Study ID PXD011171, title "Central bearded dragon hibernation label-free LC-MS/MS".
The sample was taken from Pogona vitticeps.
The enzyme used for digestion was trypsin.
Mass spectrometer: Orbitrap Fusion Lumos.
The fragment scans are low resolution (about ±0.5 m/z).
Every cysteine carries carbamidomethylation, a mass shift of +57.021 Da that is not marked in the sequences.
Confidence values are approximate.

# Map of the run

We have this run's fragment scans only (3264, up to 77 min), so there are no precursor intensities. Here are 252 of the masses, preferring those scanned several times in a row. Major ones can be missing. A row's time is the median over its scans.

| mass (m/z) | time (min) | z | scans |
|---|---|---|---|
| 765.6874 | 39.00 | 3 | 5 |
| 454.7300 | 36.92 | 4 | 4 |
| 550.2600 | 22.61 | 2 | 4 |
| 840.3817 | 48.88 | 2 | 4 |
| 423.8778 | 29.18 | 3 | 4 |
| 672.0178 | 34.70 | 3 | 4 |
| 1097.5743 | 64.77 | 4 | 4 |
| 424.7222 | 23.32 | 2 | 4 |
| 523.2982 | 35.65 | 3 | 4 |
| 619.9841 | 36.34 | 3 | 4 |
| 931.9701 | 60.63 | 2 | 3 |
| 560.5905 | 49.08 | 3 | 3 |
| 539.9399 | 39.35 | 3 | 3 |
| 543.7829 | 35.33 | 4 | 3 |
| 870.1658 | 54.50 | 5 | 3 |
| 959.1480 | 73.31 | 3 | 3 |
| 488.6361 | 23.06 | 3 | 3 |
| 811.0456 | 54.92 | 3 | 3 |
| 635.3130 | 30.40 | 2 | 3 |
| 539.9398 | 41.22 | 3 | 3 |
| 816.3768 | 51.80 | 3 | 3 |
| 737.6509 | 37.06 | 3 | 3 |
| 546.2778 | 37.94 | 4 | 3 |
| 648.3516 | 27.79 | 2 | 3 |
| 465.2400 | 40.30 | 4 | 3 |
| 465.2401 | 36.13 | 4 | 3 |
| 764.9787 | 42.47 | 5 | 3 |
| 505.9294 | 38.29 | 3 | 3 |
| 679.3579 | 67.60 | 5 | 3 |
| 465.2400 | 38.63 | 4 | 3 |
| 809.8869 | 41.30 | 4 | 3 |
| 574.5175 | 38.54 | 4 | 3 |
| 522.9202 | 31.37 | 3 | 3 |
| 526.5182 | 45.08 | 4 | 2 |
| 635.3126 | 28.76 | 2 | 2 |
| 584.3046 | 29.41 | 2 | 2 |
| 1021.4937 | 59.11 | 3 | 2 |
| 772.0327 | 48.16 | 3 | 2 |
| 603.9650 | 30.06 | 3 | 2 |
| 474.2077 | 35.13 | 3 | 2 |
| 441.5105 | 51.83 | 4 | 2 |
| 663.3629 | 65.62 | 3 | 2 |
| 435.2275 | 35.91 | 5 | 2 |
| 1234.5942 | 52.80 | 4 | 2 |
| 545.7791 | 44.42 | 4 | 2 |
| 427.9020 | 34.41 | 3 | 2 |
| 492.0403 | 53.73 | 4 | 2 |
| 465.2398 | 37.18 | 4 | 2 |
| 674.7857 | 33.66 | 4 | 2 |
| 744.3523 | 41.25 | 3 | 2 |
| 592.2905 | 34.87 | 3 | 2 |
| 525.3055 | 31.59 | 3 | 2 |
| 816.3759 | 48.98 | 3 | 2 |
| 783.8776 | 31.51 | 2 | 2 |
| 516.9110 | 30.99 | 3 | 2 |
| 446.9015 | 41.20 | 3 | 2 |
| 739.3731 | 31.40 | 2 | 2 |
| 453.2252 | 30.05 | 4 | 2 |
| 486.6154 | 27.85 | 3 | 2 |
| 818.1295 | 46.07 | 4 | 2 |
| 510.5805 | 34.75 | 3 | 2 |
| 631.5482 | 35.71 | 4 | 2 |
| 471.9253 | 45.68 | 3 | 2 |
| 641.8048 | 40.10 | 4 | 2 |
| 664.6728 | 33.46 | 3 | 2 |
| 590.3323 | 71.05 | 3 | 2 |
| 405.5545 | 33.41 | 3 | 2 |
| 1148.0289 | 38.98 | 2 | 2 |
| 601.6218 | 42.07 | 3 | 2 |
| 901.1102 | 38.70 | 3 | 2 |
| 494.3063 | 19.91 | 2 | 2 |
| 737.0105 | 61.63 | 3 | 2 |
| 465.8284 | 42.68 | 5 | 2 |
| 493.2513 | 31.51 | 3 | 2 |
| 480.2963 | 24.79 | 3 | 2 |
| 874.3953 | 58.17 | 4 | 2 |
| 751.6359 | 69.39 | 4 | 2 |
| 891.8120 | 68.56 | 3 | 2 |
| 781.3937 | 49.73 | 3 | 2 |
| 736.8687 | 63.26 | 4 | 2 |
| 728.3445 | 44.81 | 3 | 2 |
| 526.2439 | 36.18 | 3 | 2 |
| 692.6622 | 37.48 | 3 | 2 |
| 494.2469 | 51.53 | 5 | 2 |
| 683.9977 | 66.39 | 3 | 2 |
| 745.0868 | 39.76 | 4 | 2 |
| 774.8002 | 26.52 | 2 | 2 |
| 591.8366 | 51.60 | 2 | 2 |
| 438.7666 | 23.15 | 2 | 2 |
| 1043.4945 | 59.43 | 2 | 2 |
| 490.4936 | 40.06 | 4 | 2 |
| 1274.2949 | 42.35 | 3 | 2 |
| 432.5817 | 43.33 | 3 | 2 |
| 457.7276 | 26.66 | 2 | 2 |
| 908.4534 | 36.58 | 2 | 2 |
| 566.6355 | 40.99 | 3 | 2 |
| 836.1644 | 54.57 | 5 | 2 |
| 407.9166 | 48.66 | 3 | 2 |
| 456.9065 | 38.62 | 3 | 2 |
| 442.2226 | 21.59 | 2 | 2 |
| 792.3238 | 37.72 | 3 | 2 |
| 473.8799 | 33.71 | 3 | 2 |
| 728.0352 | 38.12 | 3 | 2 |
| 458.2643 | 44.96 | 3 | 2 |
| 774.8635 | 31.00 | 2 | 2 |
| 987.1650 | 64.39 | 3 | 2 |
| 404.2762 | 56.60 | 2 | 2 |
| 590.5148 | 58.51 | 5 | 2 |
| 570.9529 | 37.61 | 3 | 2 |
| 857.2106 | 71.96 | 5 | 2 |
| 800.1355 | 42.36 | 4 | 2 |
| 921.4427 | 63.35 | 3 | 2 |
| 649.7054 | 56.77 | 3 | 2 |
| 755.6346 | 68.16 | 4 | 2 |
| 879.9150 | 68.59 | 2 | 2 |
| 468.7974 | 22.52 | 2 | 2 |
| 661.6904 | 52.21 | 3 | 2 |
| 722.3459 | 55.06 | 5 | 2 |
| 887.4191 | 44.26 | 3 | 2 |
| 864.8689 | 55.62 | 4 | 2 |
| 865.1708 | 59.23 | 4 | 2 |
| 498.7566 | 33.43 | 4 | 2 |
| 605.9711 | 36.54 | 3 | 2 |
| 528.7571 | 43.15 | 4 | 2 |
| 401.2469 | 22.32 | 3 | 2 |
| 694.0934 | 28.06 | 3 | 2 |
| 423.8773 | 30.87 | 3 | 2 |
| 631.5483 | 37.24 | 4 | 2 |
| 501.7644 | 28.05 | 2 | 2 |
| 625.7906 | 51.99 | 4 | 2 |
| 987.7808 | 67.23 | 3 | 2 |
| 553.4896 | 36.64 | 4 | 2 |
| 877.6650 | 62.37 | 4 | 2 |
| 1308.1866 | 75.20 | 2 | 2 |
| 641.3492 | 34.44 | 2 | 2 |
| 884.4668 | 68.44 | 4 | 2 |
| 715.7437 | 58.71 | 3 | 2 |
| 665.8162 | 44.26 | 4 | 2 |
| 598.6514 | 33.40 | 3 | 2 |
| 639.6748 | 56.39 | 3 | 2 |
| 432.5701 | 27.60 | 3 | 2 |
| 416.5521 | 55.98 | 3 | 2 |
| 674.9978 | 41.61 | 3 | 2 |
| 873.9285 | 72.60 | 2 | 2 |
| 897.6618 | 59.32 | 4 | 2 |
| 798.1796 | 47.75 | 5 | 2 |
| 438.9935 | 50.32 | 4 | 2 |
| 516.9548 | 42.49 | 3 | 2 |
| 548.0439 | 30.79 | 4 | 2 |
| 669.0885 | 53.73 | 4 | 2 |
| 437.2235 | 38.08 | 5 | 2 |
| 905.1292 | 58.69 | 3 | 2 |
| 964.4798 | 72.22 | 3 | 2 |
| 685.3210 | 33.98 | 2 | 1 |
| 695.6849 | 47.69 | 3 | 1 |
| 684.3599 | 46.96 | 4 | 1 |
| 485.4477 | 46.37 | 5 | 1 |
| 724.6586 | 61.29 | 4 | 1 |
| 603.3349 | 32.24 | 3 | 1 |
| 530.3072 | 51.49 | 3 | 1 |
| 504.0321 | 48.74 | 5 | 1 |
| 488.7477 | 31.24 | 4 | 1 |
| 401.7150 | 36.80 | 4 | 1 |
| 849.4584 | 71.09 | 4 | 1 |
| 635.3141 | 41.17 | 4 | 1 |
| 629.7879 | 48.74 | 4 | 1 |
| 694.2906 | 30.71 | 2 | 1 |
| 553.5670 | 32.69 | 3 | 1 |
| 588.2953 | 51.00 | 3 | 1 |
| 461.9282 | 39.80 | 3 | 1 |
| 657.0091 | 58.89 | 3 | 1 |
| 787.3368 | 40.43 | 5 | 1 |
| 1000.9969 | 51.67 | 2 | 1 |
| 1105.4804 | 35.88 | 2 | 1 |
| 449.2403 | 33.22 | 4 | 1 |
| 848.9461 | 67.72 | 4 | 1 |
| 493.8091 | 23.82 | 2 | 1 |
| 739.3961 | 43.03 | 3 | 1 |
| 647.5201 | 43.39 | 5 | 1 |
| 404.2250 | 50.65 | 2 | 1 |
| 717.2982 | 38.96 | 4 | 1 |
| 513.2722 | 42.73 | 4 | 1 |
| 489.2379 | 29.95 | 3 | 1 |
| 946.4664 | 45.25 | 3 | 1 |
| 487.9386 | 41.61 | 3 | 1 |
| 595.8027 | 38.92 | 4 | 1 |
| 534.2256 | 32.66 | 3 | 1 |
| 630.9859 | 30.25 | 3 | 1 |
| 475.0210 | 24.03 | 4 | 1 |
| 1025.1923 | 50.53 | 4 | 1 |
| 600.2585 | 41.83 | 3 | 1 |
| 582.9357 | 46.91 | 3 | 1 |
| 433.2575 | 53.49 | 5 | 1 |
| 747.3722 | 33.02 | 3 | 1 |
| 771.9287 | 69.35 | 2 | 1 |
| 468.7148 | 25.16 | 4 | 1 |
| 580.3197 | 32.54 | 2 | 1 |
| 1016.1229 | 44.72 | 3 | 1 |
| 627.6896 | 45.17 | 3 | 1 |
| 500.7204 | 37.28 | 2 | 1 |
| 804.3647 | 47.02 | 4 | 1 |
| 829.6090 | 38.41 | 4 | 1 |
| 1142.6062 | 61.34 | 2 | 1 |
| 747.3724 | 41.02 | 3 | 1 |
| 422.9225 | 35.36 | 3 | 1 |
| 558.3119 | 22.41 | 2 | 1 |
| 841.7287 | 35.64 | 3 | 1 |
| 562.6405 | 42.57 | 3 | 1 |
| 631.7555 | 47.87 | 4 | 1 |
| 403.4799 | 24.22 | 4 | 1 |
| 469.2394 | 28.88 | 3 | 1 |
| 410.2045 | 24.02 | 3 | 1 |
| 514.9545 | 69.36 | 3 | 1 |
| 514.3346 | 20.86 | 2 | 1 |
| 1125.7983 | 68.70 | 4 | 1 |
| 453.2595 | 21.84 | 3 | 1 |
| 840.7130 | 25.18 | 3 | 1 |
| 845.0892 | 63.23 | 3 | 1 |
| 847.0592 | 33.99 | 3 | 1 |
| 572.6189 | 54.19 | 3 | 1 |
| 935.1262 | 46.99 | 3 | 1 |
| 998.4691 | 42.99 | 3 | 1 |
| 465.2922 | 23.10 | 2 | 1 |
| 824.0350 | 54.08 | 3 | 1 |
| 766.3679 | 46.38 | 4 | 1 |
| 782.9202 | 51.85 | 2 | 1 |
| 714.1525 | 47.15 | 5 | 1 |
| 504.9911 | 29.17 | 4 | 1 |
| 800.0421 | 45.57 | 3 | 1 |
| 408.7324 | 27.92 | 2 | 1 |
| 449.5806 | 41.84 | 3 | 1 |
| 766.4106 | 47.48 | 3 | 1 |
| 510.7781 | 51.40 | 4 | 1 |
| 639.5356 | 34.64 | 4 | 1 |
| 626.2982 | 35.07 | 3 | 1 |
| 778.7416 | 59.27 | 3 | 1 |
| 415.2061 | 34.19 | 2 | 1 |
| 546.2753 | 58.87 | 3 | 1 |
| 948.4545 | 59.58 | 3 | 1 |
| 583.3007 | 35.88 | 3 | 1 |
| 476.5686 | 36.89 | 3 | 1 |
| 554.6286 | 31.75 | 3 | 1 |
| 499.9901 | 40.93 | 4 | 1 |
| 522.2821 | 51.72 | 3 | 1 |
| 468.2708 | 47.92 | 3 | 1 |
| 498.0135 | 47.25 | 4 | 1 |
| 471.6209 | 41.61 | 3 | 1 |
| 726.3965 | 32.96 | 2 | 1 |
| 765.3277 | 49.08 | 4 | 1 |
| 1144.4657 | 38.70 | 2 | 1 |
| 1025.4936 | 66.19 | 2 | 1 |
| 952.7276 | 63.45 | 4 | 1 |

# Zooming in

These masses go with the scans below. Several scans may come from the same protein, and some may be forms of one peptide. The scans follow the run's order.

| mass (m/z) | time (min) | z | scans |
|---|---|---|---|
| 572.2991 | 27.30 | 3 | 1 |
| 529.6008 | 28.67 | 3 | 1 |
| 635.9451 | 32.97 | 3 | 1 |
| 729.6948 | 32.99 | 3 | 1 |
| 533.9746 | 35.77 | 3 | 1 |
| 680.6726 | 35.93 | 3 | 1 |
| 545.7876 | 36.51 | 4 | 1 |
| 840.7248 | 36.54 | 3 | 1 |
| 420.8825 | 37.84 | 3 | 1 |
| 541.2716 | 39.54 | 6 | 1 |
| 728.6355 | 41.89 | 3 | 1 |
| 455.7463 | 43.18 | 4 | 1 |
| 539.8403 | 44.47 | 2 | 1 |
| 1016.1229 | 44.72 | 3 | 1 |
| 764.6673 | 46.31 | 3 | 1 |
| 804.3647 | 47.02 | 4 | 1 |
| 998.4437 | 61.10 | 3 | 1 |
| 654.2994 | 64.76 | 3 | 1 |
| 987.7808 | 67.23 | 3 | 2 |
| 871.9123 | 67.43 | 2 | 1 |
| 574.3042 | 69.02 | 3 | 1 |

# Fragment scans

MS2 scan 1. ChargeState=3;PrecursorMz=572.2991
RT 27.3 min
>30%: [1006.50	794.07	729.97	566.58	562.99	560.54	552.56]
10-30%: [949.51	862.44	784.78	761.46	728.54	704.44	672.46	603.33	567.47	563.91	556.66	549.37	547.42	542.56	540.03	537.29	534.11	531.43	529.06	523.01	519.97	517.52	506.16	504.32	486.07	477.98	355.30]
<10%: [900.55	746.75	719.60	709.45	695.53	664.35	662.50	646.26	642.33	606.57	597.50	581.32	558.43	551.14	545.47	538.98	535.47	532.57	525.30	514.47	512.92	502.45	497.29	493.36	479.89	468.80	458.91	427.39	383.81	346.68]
Ion assignments:
mz,ion
504.32,y4
603.33,y5 +V
704.44,y6 +T
761.46,y7 +G
862.44,y8 +T
949.51,y9 +S
1006.50,y10 +G
672.46,y13++ +SLH
729.97,y14++ +D
794.07,y15++ +K
709.45,b6
383.81,b7++ +G
427.39,b8++ +S
477.98,b9++ +T
606.57,b12++ +GTV
468.80,b9-H2O++
497.29,b10-H2O++
597.50,b12-H2O++
355.30,b6++ or b3-NH3
566.58,p-H2O+++
Assignment: KKDSLHGSTGTVNTNR [very strong, 99%]
Protein: Tensin-1 isoform X6 (TNS1, A0A6J0UJ36)

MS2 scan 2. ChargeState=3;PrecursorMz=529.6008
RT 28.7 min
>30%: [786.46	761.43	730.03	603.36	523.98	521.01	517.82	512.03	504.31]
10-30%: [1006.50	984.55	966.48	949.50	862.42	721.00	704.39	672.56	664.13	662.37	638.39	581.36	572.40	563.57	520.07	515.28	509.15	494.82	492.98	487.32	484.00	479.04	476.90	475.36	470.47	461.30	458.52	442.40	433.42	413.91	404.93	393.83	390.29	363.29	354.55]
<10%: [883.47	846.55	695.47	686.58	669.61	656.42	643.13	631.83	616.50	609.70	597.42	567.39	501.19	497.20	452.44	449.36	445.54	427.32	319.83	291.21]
Against scan 1, this peptide measures about 128.09 Da lighter. The peaks in common include scan 1's y5, y6, y7, y8, y9, y10, y13++ and y14++. Moved by the same mass, divided by the ion's charge: scan 1's b6 to 581.36 (b5 here), b7++ to 319.83 (b6++ here), b8++ to 363.29 (b7++ here), b9++ to 413.91 (b8++ here).
Ion assignments:
mz,ion
390.29,y3 +TNR
504.31,y4 +N
603.36,y5 +V
704.39,y6 +T
761.43,y7 +G
862.42,y8 +T
949.50,y9 +S
475.36,y9++
1006.50,y10 +G
572.40,y11++ +H
672.56,y13++ +SL
730.03,y14++ +D
581.36,b5
291.21,b5++
638.39,b6 +G
319.83,b6++
363.29,b7++ +S
413.91,b8++ +T
883.47,b9 +G
442.40,b9++
984.55,b10 +T
492.98,b10++
427.32,b4-NH3
404.93,b8-H2O++
966.48,b10-H2O
523.98,p-H2O+++
Assignment: KDSLHGSTGTVNTNR [very strong, 99%]
Protein: Tensin-1 isoform X6 (TNS1, A0A6J0UJ36)

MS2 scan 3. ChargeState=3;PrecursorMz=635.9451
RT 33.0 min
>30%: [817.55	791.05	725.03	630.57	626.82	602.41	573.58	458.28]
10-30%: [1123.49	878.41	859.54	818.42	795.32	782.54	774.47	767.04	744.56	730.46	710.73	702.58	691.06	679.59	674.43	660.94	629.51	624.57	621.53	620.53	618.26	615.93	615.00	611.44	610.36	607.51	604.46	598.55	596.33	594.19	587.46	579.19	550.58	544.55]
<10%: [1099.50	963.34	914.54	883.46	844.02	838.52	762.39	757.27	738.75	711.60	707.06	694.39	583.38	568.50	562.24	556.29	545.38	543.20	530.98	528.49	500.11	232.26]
Ion assignments:
mz,ion
232.26,y2 +GR
458.28,y4 +PE
573.58,y5 +D
674.43,y6 +T
791.05,y14++
859.54,y15++ +H
725.03,b13++
Assignment: TSHCSMREVSGTDPEGR [very strong, 99%]
Protein: LOW QUALITY PROTEIN: apolipoprotein B-100 (APOB, A0A6J0VKM0)

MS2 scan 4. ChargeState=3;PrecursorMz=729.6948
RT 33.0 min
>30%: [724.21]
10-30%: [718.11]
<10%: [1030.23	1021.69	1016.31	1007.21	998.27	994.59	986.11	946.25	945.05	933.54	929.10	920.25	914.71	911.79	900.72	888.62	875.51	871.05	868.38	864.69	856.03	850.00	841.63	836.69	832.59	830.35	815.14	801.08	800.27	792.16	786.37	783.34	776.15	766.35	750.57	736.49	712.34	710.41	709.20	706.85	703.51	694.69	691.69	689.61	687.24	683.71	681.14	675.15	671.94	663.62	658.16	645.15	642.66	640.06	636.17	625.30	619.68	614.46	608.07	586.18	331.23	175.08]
Ion assignments:
mz,ion
175.08,y1 +R
736.49,y11++
994.59,y15++
1030.23,y16++ +A
1007.21,b16++
Assignment: QAMEQQQQQRQETLERR [very strong, 99%]
Protein: Ena/VASP-like protein (EVL, A0ABM5FBH6)

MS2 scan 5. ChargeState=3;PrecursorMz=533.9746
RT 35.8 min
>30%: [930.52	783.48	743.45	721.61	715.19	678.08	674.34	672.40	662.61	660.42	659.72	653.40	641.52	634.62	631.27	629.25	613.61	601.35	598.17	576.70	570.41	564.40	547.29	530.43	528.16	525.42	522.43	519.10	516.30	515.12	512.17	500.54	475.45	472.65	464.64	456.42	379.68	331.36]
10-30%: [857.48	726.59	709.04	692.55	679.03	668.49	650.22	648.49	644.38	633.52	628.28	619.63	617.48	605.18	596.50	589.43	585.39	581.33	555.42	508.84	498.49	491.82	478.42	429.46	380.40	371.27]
Ion assignments:
mz,ion
530.43,y5
601.35,y6 +A
672.40,y7 +A
743.45,y8 +A
519.10,y11++ +PPV
331.36,b6++
379.68,b7++ +P
857.48,b8 +V
429.46,b8++
500.54,b10++ +AA
644.38,b6-NH3
555.42,b12-H2O++
564.40,b12++ or b5
528.16,p-H2O+++
Assignment: ALHQNPPVAAAGGLKR [strong, 90%]
Protein: Adenylosuccinate synthetase isozyme 1 (ADSSL1, A0A6J0VCD9)

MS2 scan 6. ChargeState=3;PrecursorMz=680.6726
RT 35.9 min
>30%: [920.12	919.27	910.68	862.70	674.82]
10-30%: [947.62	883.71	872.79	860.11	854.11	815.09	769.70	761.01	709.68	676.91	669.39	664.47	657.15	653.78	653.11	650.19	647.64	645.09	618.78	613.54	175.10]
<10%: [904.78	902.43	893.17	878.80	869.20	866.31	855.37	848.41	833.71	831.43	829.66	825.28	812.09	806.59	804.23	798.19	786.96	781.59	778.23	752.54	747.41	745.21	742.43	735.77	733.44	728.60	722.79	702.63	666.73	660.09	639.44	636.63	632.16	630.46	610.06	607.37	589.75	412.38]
Ion assignments:
mz,ion
412.38,y4
618.78,y11++
769.70,y14++ +SVD
862.70,y16++ +GE
657.15,y18+++ +MN
804.23,b8
815.09,b15++
883.71,b16++ +H
947.62,b18++ +AG
632.16,b18+++
175.10,a2
919.27,b17++ or y17++
674.82,p-H2O+++
Assignment: AMNGESVDGRQIRVDHAGK [very strong, 99%]
Protein: RNA-binding protein 3 (LOC110081131, A0A6J0TXJ0)

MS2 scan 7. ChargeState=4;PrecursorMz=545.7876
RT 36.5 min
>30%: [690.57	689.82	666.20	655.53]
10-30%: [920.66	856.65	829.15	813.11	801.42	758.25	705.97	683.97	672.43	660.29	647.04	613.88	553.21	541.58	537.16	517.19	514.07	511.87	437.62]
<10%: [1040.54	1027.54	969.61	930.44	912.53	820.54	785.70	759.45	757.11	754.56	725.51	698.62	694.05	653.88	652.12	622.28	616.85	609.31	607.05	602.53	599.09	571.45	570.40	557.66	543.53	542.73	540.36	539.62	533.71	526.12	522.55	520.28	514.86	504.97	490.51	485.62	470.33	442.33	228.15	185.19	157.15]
Ion assignments:
mz,ion
442.33,y4
672.43,y6 +TE
801.42,y7 +E
930.44,y8 +E
1027.54,y9 +P
813.11,y14++
856.65,y15++ +S
920.66,y16++ +Q
647.04,y17+++ +V
666.20,y18+++ +G
689.82,y19+++ +A
185.19,b2 +IA
533.71,b10++
690.57,b13++ +SPE
912.53,y8-H2O
541.58,p-H2O++++
Assignment: IAGVQSPREKSPEETEAPVR [very strong, 99%]
Protein: Tensin-1 isoform X6 (TNS1, A0A6J0UJ36)

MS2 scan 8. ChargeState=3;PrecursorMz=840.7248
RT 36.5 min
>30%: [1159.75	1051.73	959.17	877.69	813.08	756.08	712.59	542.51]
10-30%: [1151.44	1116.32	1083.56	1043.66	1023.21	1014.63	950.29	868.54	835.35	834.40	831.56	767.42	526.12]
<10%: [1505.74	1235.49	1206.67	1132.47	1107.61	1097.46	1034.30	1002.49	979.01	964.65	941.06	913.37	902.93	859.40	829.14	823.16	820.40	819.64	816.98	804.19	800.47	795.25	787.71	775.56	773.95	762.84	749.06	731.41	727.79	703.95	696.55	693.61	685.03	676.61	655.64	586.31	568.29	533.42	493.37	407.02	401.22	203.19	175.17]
Ion assignments:
mz,ion
175.17,y1 +R
407.02,y7++
1083.56,y10 +PSS
712.59,y13++ +PQD
756.08,y14++ +S
813.08,y15++ +N
877.69,y16++ +E
959.17,y17++ +Y
1023.21,y18++ +Q
1051.73,y19++ +G
1116.32,y20++ +E
1159.75,y21++ +S
203.19,b2 +TT
767.42,b7
1097.46,b10 +ENS
401.22,b4-H2O
586.31,b6-H2O
542.51,y15+++ or y10++
868.54,y16-H2O++ or a8
950.29,y17-H2O++ or y17-NH3++
Assignment: TTSEGQYENSPQDPSSPRSPTVR [very strong, 99%]
Protein: Tensin-1 isoform X6 (TNS1, A0A6J0UJ36)

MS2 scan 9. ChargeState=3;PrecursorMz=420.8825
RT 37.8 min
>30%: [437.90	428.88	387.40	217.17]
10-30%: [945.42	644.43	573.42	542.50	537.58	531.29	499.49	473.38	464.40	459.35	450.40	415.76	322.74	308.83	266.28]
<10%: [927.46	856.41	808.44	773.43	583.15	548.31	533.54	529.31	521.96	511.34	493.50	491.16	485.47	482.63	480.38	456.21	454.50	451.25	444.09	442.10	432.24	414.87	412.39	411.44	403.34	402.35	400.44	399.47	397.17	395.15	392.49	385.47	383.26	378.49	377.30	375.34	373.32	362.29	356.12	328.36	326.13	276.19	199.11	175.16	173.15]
Ion assignments:
mz,ion
217.17,y2 +PT
531.29,b5
266.28,b5++
644.43,b6 +L
322.74,b6++
773.43,b7 +E
437.90,b8++ +T
945.42,b9 +A
473.38,b9++
199.11,y2-H2O
456.21,b4-H2O
428.88,b8-H2O++
927.46,b9-H2O
464.40,b9-H2O++
387.40,y4 or b7++
Assignment: HAQHGLETAVPT [very strong, 99%]
Protein: Protein scribble homolog isoform X1 (SCRIB, A0ABM5GD81)

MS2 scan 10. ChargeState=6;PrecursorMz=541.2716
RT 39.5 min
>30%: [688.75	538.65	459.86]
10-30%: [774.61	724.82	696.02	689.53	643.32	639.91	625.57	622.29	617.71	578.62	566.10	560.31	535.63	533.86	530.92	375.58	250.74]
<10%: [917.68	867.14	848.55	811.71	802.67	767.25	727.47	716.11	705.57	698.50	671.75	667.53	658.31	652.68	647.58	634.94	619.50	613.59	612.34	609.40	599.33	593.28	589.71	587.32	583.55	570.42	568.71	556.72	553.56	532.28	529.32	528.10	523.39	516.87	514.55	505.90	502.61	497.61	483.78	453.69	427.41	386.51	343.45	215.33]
Ion assignments: nothing assigned
Assignment: unassigned

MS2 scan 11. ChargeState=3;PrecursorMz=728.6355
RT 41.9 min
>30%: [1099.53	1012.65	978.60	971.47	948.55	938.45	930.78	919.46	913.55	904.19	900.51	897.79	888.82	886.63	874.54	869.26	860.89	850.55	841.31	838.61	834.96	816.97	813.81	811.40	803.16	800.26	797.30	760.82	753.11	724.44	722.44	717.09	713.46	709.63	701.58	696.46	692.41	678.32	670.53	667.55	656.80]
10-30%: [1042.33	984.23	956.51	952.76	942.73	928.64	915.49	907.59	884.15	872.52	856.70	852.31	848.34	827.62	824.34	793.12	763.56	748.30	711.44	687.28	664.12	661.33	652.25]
Ion assignments:
mz,ion
724.44,y6
811.40,y7 +S
971.47,y8 +C
1099.53,y9 +Q
652.25,y11++ +GF
803.16,y14++ +EGD
948.55,y17++ +AGY
1012.65,y18++ +Q
938.45,b9
687.28,b12++ +FQC
748.30,b7-H2O
Assignment: CQAGYEGDGFQCSPESVHR [very strong, 99%]
Protein: Nidogen-2 isoform X1 (NID2, A0ABM5FC32)

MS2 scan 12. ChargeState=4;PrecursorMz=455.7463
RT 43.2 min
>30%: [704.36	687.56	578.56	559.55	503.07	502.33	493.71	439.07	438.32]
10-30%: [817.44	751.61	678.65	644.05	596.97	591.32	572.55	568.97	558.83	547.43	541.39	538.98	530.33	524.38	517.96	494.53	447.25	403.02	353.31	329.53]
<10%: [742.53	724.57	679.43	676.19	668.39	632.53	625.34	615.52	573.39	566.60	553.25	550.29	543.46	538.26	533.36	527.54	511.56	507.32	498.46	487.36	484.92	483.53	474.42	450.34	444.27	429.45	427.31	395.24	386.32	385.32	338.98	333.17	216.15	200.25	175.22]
Ion assignments:
mz,ion
175.22,y1 +R
333.17,y3 +SA
403.02,y7++
438.32,y8++ +A
502.33,y9++ +Q
615.52,y11++ +LL
644.05,y12++ +G
687.56,y13++ +S
751.61,y14++ +K
578.56,y17+++ +GSS
447.25,b5
591.32,b7 +SG
704.36,b8 +L
817.44,b9 +L
444.27,y4-H2O
Assignment: SGSSKSGLLQAVSRESAR [very strong, 99%]
Protein: Thymopoietin isoform X1 (TMPO, A0A6J0ULL0)

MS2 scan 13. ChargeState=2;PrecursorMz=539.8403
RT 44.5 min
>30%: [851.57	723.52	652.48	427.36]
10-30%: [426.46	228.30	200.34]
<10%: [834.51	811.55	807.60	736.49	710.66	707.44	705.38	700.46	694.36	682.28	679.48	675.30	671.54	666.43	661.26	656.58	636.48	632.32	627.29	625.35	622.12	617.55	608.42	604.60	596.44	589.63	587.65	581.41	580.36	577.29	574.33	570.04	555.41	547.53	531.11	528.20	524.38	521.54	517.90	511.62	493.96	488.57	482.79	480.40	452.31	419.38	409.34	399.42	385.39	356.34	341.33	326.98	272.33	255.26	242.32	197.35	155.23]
Ion assignments:
mz,ion
385.39,y3 +PLR
723.52,y6 +PKL
851.57,y7 +Q
426.46,y7++
228.30,b2 +IN
356.34,b3 +Q
581.41,b5 +PK
200.34,a2
Assignment: INQPKLPLR [strong, 90%]
Protein: Eukaryotic translation initiation factor 4 gamma 3 isoform X1 (EIF4G3, A0ABM5EK23)

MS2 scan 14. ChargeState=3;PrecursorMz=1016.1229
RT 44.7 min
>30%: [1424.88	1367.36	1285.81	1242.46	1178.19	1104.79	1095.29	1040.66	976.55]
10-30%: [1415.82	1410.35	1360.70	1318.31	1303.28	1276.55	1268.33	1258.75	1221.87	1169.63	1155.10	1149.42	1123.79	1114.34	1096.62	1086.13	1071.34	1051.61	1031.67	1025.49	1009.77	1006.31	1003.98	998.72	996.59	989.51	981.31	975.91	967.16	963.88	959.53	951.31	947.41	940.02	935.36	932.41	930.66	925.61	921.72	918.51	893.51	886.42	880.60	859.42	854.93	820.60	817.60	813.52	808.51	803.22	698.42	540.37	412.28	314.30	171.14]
Ion assignments:
mz,ion
540.37,y5
698.42,y7 +SA
813.52,y8 +D
817.60,y15++
932.41,y17++ +DD
975.91,y18++ +S
1040.66,y19++ +E
1104.79,y20++ +Q
1178.19,y21++ +F
1242.46,y22++ +Q
1285.81,y23++ +S
1367.36,y24++ +Y
1424.88,y25++ +D
314.30,b3 +VVD
1096.62,b9
808.51,y15-H2O++
171.14,a2
Assignment: VVDYSQFQESDDADEEYGRDSAPPAKK [very strong, 99%]
Protein: Nuclear ubiquitous casein and cyclin-dependent kinase substrate 1 isoform X1 (NUCKS1, A0A6J0U226)

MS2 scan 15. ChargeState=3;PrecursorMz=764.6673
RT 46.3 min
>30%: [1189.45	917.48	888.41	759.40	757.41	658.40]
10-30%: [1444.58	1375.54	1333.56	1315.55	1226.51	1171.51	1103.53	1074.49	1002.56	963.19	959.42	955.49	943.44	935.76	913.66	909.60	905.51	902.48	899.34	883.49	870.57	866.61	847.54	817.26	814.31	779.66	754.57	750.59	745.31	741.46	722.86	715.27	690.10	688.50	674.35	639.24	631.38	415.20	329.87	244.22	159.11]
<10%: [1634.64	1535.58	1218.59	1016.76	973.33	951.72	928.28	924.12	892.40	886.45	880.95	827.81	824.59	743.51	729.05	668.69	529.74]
Ion assignments:
mz,ion
244.22,y2 +PK
658.40,y6
329.87,y6++
757.41,y7 +V
917.48,y8 +C
1103.53,y9 +W
1218.59,y10 +D
1333.56,y11 +D
631.38,b5
759.40,b6 +Q
888.41,b7 +E
959.42,b8 +A
1074.49,b9 +D
1189.45,b10 +D
1375.54,b11 +W
688.50,b11++
1535.58,b12 +C
1634.64,b13 +V
866.61,b14++ +P
1315.55,y11-H2O
1171.51,b10-H2O
159.11,Imm-W
Assignment: HYQTTQEADDWCVPSTEPK [very strong, 99%]
Protein: Protein-serine/threonine kinase (PDK2, A0A6J0TU42)

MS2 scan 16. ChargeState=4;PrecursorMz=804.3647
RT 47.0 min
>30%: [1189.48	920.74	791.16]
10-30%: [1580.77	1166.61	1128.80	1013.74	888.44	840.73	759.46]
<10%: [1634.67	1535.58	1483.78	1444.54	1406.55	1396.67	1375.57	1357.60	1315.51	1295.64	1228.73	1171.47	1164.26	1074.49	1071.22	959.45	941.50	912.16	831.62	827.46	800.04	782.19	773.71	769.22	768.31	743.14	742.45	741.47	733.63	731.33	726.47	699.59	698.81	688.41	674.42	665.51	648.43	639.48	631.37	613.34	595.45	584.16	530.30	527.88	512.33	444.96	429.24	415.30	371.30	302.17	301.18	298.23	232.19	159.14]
Against scan 15, the neutral mass is about 922.45 Da heavier. Shared peaks include scan 15's b7, b8, b9, b10, b11, b11++, b12 and b13. Shifted by that mass, divided by the ion's charge: scan 15's y2 to 1166.61 (y10 here), y6 to 1580.77 (y14 here), y6++ to 791.16 (y14++ here).
Ion assignments:
mz,ion
726.47,y6
827.46,y7 +T
941.50,y8 +N
1166.61,y10 +PK
1295.64,y11 +E
1396.67,y12 +T
1483.78,y13 +S
1580.77,y14 +P
791.16,y14++
840.73,y15++ +V
920.74,y16++ +C
1013.74,y17++ +W
1071.22,y18++ +D
1164.26,y20++ +AD
1228.73,y21++ +E
301.18,b2 +HY
429.24,b3 +Q
530.30,b4 +T
631.37,b5 +T
759.46,b6 +Q
888.44,b7 +E
444.96,b7++
959.45,b8 +A
1074.49,b9 +D
1189.48,b10 +D
595.45,b10++
1375.57,b11 +W
688.41,b11++
1535.58,b12 +C
1634.67,b13 +V
831.62,y15-H2O++
613.34,b5-H2O
1171.47,b10-H2O
1357.60,b11-H2O
731.33,a6
1128.80,y19++ or b19-H2O++
159.14,Imm-W
Assignment: HYQTTQEADDWCVPSTEPKNTSTYRVT [very strong, 99%]
Protein: Protein-serine/threonine kinase (PDK2, A0A6J0TU42)

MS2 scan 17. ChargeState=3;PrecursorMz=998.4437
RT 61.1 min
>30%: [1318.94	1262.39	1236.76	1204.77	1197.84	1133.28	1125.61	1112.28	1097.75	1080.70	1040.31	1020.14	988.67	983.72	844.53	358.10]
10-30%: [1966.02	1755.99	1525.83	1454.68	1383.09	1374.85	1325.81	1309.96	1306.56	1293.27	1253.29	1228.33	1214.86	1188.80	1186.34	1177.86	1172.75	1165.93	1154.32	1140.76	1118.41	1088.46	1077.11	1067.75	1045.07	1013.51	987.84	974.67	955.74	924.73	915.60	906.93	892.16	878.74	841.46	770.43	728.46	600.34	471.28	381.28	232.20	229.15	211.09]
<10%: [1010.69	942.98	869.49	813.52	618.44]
Ion assignments:
mz,ion
232.20,y2 +GR
906.93,y17++
1020.14,y19++ +PE
1077.11,y20++ +N
1112.28,y21++ +A
1186.34,y22++ +F
1236.76,y23++ +T
1293.27,y24++ +I
770.43,b7
841.46,b8 +A
1080.70,b20++
381.28,a4
813.52,a8
Assignment: GFGFITFANPENASDAM[+15.9949]RAM[+15.9949]NGESVDGR [strong, 90%]
Protein: RNA-binding protein 3 (LOC110081131, A0A6J0TXJ0)

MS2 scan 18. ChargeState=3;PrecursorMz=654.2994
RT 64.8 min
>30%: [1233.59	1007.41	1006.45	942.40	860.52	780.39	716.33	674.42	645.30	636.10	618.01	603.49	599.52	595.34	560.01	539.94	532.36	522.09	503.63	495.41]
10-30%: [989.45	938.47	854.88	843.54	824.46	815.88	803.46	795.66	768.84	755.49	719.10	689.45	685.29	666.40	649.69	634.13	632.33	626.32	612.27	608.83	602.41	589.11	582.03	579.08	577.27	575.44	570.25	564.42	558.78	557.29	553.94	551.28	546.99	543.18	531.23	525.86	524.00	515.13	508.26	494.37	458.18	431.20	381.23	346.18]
Ion assignments:
mz,ion
508.26,y4
595.34,y5 +S
666.40,y6 +A
780.39,y7 +N
1006.45,y9 +PE
503.63,y9++
577.27,y5-H2O
989.45,y9-NH3
381.23,a4
1007.41,y9 isotope
Assignment: GFGFITFANPENASDAM[+15.9949]R [strong, 90%]
Protein: RNA-binding protein 3 (LOC110081131, A0A6J0TXJ0)

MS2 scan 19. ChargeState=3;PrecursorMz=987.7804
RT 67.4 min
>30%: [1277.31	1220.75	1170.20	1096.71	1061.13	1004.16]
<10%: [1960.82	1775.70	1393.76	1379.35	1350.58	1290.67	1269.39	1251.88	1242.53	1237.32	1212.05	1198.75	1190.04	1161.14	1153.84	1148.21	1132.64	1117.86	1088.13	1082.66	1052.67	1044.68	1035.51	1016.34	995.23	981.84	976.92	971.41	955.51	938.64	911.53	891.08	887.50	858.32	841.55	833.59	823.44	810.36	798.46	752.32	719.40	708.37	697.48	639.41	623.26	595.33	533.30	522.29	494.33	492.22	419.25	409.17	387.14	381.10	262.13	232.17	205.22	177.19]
Relative to scan 17, this peptide measures about 31.99 Da lighter. Shared peaks include that scan's y2. Shifted by that mass, divided by the ion's charge: that scan's y17++ to 891.08, y19++ to 1004.16, y20++ to 1061.13, y21++ to 1096.71, y22++ to 1170.20.
Ion assignments:
mz,ion
232.17,y2 +GR
833.59,y8
1393.76,y13
697.48,y13++
891.08,y17++
1004.16,y19++ +PE
1061.13,y20++ +N
1096.71,y21++ +A
1170.20,y22++ +F
1220.75,y23++ +T
1277.31,y24++ +I
1350.58,y25++ +F
1379.35,y26++ +G
205.22,b2 +GF
262.13,b3 +G
409.17,b4 +F
1161.14,y22-H2O++
823.44,b8-H2O
938.64,b9-NH3
494.33,a5
Assignment: GFGFITFANPENASDAMRAMNGESVDGR [very strong, 99%]
Protein: RNA-binding protein 3 (LOC110081131, A0A6J0TXJ0)

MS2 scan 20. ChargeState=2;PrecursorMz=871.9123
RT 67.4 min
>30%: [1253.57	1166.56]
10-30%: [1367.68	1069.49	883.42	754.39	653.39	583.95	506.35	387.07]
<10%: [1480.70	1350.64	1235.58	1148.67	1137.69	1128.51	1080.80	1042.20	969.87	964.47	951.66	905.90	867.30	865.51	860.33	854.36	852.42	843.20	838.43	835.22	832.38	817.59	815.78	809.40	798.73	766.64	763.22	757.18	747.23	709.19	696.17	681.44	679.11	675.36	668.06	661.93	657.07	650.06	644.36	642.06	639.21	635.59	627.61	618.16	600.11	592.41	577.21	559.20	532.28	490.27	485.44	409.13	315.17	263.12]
Ion assignments:
mz,ion
409.13,y3 +AYR
506.35,y4 +P
653.39,y5 +F
754.39,y6 +T
883.42,y7 +E
1069.49,y8 +W
1166.56,y9 +P
583.95,y9++
1253.57,y10 +S
1367.68,y11 +N
1480.70,y12 +L
263.12,b2 +FD
490.27,b4 +LN
577.21,b5 +S
860.33,b7 +PW
865.51,y7-H2O
1235.58,y10-H2O
1350.64,y11-NH3
559.20,b5-H2O
832.38,a7
Assignment: FDLNSPWETFPAYR [very strong, 99%]
Protein: NADH dehydrogenase [ubiquinone] iron-sulfur protein 3, mitochondrial (NDUFS3, A0A6J0UAU7)

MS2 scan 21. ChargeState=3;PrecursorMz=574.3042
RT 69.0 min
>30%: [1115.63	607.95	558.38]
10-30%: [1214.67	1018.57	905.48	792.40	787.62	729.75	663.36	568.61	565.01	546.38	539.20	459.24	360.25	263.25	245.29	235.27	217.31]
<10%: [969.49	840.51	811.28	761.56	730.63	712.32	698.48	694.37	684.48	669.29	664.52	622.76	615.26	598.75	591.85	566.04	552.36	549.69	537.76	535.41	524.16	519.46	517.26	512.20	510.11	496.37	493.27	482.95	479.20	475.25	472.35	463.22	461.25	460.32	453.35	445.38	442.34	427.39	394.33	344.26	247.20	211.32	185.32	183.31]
Ion assignments:
mz,ion
535.41,y4
663.36,y5 +K
792.40,y6 +E
905.48,y7 +L
453.35,y7++
1018.57,y8 +I
510.11,y8++
1115.63,y9 +P
558.38,y9++
1214.67,y10 +V
607.95,y10++
729.75,y12++ +MI
787.62,y13++ +D
263.25,b2 +FD
517.26,y4-H2O
479.20,a4
568.61,p-H2O+++
Assignment: FDMIVPILEKMQEK [very strong, 99%]
Protein: Scaffold protein ILK (ILK, A0ABM5FVG8)

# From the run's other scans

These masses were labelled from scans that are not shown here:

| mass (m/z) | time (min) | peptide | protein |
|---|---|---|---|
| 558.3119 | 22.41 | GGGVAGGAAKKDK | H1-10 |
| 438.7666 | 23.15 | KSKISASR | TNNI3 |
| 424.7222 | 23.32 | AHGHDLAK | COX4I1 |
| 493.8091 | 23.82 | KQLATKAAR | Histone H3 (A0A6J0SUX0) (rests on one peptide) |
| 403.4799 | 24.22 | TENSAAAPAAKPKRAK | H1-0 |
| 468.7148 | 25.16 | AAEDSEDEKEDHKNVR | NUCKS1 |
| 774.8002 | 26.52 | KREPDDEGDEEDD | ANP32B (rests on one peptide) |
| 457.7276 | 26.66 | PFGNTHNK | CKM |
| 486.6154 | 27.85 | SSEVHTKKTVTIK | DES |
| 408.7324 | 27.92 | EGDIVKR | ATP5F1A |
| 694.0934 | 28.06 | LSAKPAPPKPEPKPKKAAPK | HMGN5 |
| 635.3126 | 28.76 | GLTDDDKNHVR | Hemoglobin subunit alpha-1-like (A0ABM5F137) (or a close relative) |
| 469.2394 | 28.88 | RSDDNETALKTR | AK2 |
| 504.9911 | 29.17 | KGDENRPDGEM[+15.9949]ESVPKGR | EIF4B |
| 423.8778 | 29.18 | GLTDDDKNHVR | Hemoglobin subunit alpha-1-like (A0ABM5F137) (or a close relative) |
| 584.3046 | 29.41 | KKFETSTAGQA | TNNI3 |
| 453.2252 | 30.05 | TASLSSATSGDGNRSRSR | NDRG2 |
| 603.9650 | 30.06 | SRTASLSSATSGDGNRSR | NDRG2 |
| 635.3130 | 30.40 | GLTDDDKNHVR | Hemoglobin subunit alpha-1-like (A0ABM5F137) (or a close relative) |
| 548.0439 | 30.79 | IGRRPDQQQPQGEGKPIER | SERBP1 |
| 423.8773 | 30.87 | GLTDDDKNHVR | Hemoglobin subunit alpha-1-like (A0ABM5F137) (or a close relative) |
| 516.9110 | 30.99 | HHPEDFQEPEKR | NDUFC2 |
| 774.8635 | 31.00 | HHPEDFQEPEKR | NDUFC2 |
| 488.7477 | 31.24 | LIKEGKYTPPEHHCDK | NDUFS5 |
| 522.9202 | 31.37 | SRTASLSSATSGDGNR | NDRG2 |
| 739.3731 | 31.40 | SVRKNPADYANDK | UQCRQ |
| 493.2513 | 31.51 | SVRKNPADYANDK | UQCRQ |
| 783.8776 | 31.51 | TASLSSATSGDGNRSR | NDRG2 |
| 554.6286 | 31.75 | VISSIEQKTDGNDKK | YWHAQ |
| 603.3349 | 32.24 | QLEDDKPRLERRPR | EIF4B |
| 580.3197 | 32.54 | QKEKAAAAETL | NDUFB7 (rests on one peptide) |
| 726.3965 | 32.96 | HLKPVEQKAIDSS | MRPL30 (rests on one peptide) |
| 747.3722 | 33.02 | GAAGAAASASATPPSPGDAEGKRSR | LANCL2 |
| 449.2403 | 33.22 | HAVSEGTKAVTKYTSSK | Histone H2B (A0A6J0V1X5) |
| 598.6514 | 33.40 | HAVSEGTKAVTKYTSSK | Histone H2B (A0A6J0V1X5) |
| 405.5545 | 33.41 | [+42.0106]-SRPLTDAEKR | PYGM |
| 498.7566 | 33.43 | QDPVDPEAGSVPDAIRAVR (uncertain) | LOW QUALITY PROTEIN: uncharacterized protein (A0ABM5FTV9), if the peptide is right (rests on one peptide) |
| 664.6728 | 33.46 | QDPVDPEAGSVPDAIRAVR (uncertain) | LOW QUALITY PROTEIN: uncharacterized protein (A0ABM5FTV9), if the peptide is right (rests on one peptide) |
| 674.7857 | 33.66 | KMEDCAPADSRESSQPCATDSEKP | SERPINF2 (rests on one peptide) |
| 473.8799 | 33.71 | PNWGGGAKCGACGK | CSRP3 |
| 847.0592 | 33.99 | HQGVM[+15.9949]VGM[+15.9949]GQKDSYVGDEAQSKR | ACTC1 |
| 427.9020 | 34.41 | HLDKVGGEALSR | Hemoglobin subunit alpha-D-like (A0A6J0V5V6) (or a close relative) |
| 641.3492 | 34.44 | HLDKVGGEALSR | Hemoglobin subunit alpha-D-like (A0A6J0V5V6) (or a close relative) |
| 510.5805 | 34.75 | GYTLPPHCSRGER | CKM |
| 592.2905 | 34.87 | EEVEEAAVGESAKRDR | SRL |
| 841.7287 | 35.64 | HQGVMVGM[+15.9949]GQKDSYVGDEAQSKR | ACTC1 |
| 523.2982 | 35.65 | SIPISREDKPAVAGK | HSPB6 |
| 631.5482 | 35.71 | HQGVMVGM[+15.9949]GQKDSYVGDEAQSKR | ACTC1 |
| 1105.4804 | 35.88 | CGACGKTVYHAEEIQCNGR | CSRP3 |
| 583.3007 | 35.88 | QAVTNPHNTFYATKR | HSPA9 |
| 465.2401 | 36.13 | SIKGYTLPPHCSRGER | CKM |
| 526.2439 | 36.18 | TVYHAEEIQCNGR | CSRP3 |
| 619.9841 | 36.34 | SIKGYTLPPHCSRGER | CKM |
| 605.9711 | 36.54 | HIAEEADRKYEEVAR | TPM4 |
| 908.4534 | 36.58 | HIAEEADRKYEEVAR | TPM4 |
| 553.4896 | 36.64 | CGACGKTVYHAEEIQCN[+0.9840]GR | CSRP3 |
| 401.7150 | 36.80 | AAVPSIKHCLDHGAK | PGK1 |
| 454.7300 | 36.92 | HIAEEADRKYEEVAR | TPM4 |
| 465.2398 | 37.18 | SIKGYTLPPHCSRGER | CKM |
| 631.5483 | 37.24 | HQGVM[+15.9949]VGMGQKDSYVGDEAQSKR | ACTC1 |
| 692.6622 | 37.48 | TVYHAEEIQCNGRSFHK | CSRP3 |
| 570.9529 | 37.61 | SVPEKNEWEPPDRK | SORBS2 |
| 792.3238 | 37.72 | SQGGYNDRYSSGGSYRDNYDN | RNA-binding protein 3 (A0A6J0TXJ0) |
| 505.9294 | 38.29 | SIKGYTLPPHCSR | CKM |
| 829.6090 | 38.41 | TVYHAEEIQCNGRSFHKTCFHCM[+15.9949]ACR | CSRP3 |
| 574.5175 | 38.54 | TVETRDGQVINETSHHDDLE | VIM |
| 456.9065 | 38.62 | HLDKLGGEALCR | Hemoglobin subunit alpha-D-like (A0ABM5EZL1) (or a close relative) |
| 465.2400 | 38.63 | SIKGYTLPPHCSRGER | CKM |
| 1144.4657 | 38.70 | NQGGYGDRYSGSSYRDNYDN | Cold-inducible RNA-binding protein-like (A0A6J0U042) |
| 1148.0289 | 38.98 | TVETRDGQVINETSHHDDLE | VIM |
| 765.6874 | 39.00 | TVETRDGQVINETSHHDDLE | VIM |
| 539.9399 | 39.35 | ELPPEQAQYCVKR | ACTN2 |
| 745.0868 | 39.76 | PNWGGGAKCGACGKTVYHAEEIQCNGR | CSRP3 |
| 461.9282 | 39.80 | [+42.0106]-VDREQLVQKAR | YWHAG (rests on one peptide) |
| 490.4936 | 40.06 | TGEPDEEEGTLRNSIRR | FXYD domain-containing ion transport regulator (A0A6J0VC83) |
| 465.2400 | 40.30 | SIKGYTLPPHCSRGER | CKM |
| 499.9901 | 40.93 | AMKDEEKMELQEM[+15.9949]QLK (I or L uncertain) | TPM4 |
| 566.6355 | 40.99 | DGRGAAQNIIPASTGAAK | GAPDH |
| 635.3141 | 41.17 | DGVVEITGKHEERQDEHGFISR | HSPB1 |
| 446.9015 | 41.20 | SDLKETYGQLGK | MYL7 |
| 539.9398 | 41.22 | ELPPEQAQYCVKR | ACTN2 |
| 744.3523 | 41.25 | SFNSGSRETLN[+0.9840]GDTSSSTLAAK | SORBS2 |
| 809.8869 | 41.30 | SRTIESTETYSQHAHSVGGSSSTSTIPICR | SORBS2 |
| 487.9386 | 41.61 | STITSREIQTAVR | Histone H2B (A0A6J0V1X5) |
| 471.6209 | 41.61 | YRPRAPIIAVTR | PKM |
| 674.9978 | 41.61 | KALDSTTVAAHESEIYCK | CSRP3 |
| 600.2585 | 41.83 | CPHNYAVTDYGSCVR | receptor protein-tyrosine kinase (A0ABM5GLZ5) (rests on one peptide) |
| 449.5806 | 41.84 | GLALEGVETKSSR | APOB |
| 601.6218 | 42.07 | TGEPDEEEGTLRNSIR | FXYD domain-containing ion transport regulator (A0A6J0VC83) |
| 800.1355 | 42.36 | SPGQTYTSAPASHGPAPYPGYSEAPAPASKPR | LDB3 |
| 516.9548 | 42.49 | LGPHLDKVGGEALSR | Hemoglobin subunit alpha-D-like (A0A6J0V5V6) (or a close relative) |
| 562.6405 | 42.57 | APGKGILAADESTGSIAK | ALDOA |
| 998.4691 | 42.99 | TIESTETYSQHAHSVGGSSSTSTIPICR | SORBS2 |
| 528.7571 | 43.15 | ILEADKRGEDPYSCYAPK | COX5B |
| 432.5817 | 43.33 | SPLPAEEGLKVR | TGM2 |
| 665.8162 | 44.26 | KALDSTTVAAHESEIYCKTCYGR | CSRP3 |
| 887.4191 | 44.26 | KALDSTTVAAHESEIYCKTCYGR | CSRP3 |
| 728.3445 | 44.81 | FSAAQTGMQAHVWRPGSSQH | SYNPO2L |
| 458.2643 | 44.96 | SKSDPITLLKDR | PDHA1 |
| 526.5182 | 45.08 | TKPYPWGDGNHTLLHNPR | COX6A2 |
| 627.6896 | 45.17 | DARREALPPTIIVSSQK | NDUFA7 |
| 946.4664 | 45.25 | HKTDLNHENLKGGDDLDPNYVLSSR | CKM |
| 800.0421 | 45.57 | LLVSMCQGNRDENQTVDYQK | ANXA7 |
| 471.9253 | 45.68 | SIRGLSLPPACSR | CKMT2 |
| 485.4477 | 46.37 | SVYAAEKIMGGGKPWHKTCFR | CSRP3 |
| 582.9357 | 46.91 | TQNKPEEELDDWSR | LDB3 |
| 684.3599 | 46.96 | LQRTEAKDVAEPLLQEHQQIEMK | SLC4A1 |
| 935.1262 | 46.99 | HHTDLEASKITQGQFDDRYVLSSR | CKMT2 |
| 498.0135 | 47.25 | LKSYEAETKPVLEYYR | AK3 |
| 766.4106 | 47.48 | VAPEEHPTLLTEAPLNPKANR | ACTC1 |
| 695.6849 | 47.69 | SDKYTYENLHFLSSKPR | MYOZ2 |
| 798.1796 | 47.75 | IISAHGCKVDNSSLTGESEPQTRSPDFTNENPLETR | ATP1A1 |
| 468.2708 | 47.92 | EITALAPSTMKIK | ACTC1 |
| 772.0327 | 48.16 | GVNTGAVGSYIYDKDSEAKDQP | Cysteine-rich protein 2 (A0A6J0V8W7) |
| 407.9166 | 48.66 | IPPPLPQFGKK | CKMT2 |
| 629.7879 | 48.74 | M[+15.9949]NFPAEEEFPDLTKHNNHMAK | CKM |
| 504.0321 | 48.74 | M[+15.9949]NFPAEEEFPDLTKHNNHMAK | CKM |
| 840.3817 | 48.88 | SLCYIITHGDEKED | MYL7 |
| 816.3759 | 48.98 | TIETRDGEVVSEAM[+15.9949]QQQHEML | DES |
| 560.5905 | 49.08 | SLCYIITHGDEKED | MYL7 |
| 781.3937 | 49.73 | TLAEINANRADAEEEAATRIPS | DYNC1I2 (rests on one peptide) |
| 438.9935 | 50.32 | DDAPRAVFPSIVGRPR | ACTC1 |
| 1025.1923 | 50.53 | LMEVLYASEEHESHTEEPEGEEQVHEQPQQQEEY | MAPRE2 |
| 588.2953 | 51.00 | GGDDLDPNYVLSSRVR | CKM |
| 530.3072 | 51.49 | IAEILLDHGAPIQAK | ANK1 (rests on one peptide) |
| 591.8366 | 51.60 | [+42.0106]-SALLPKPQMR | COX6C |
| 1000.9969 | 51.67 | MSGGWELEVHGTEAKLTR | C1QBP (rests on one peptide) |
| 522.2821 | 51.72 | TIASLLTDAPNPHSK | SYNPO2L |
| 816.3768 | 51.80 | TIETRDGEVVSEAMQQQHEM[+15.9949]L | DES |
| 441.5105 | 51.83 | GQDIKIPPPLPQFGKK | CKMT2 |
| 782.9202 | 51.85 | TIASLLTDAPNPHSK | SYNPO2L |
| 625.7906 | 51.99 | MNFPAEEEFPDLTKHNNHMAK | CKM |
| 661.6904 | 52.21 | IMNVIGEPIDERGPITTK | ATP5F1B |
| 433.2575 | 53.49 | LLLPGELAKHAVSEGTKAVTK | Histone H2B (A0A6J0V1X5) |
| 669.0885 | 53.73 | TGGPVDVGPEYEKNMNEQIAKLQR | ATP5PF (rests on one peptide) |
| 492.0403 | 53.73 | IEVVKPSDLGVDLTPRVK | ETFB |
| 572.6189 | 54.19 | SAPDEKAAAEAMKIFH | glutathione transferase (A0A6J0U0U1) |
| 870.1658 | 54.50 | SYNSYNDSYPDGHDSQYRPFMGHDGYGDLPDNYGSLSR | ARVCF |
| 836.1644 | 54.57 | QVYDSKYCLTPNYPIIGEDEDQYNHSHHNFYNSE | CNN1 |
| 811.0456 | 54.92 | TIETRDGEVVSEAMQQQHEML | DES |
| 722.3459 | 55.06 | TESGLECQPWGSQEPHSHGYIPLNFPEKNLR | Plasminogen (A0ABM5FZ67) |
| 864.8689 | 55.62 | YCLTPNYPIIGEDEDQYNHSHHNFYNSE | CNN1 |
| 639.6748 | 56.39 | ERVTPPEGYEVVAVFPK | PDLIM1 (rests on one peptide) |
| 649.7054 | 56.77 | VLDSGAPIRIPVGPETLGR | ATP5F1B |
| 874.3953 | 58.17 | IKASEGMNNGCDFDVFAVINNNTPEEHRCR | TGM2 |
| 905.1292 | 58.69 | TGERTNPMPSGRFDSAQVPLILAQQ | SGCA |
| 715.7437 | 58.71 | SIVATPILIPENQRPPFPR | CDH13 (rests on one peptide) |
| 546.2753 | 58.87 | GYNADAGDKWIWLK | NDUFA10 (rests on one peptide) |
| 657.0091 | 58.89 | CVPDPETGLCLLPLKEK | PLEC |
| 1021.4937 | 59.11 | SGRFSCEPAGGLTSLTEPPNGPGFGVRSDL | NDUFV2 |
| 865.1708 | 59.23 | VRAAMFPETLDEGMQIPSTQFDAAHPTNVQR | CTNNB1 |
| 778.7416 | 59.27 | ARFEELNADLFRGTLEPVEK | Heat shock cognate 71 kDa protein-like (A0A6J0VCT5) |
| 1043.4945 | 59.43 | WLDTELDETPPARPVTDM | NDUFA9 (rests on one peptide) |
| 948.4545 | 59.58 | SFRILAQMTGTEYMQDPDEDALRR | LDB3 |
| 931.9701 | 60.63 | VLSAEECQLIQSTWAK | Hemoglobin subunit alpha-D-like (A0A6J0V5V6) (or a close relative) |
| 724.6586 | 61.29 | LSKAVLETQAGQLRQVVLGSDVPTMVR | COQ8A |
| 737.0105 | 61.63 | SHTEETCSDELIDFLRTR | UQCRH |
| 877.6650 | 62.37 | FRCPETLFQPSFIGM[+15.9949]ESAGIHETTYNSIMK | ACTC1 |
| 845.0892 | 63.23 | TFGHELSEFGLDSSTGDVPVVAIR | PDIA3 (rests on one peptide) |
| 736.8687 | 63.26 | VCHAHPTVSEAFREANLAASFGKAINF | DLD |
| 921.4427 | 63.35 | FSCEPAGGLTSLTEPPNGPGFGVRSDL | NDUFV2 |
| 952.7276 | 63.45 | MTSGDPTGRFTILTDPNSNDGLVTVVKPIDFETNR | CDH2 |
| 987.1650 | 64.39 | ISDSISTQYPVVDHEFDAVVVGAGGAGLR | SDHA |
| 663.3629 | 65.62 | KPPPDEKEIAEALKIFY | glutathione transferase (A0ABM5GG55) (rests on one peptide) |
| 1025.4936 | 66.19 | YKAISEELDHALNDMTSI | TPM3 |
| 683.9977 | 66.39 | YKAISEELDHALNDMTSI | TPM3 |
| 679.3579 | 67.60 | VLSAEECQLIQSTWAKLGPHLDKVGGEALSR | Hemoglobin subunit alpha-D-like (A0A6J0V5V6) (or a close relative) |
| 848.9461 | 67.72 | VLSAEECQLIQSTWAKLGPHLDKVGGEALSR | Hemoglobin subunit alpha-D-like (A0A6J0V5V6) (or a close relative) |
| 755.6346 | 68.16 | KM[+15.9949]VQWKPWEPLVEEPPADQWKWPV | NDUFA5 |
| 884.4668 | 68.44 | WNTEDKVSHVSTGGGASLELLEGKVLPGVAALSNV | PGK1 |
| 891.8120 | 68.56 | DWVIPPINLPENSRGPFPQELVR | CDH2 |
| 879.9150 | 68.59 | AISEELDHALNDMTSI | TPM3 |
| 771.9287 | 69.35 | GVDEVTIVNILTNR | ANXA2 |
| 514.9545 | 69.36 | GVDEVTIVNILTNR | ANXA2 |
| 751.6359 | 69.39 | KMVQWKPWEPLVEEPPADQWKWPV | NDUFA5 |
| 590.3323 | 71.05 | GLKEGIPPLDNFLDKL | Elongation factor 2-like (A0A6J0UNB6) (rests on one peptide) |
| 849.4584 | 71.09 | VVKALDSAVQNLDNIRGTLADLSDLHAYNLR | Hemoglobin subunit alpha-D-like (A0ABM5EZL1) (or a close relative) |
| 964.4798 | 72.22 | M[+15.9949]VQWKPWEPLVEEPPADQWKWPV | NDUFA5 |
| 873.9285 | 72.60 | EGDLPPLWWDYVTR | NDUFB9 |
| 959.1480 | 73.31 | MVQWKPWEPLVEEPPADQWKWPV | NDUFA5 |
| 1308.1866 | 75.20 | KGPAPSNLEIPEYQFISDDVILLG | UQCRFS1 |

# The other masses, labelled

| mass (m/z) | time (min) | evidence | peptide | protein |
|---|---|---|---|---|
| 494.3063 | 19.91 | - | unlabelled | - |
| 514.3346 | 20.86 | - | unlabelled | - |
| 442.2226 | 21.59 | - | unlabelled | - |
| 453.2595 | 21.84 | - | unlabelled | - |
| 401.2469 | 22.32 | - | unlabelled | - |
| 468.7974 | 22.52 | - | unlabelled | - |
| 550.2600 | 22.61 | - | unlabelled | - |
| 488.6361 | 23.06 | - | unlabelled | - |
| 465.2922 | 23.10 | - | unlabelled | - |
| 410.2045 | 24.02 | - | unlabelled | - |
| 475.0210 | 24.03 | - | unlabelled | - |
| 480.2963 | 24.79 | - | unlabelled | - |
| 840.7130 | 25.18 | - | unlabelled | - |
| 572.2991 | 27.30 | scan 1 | KKDSLHGSTGTVNTNR | TNS1 |
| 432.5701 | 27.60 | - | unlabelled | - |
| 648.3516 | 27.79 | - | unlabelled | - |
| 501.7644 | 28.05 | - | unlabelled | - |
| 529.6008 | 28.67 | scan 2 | KDSLHGSTGTVNTNR | TNS1 |
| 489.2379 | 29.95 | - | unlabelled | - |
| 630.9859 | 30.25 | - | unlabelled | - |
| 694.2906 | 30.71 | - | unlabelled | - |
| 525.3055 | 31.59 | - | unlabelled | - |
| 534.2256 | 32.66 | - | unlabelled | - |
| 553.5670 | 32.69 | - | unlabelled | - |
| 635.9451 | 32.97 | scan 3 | TSHCSMREVSGTDPEGR | APOB |
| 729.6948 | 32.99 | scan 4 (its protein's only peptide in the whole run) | QAMEQQQQQRQETLERR | EVL (rests on one peptide) |
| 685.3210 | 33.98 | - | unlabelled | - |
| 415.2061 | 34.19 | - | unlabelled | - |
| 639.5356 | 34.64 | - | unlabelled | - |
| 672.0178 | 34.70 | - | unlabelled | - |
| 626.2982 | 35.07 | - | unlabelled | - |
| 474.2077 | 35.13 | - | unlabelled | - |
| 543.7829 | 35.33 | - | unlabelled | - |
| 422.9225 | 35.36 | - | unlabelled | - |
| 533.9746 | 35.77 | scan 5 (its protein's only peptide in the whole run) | ALHQNPPVAAAGGLKR | ADSSL1 (rests on one peptide) |
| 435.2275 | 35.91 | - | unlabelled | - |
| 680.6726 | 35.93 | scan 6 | AMNGESVDGRQIRVDHAGK | RNA-binding protein 3 (A0A6J0TXJ0) |
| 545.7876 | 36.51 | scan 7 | IAGVQSPREKSPEETEAPVR | TNS1 |
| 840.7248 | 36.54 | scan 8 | TTSEGQYENSPQDPSSPRSPTVR | TNS1 |
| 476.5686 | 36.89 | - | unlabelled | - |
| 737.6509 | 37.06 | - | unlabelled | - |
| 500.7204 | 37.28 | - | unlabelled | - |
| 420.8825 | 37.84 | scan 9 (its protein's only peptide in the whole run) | HAQHGLETAVPT | SCRIB (rests on one peptide) |
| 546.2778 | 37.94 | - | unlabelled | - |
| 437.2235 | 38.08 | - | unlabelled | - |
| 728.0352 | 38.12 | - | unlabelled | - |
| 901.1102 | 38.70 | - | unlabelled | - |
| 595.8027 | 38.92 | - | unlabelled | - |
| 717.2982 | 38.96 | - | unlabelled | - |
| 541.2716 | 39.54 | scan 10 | unlabelled | - |
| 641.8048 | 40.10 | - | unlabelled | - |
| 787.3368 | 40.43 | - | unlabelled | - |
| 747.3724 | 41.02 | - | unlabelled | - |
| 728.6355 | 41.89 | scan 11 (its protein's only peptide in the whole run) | CQAGYEGDGFQCSPESVHR | NID2 (rests on one peptide) |
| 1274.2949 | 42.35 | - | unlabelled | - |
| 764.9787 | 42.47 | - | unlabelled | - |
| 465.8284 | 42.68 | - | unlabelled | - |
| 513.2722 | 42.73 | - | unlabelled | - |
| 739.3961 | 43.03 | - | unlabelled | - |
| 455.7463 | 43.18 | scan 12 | SGSSKSGLLQAVSRESAR | TMPO |
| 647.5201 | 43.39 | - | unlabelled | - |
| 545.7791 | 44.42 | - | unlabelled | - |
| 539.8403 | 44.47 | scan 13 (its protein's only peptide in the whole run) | INQPKLPLR | EIF4G3 (rests on one peptide) |
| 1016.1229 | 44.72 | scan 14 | VVDYSQFQESDDADEEYGRDSAPPAKK | NUCKS1 |
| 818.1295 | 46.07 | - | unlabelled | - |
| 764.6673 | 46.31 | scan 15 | HYQTTQEADDWCVPSTEPK | PDK2 |
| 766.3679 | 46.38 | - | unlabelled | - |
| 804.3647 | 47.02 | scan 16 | HYQTTQEADDWCVPSTEPKNTSTYRVT | PDK2 |
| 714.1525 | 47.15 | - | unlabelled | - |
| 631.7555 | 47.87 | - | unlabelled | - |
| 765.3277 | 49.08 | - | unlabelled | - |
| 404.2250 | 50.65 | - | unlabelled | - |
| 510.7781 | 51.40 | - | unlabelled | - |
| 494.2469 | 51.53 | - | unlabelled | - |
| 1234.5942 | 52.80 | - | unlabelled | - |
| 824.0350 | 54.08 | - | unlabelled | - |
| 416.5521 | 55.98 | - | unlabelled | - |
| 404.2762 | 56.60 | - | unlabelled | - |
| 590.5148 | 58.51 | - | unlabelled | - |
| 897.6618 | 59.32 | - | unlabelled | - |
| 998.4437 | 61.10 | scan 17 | GFGFITFANPENASDAM[+15.9949]RAM[+15.9949]NGESVDGR | RNA-binding protein 3 (A0A6J0TXJ0) |
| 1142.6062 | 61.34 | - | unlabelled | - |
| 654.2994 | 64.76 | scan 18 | GFGFITFANPENASDAM[+15.9949]R | RNA-binding protein 3 (A0A6J0TXJ0) |
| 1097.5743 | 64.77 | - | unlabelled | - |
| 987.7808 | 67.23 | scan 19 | GFGFITFANPENASDAMRAMNGESVDGR | RNA-binding protein 3 (A0A6J0TXJ0) |
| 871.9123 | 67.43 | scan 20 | FDLNSPWETFPAYR | NDUFS3 |
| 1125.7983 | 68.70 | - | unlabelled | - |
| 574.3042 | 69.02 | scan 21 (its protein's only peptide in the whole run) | FDMIVPILEKMQEK | ILK (rests on one peptide) |
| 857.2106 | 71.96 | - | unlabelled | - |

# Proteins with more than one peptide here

- Scans 1, 2, 7 and 8: 4 peptides of Tensin-1 isoform X6 (TNS1, A0A6J0UJ36). These scans cover residues 505-520, 1068-1087 and 1090-1112 of its 1872 residues.
- Scans 6, 17, 18 and 19: 3 peptides of RNA-binding protein 3 (LOC110081131, A0A6J0TXJ0). These scans cover residues 48-84 of its 152 residues.
- Scans 15 and 16: 2 peptides of Protein-serine/threonine kinase (PDK2, A0A6J0TU42). These scans cover residues 392-418 of its 418 residues.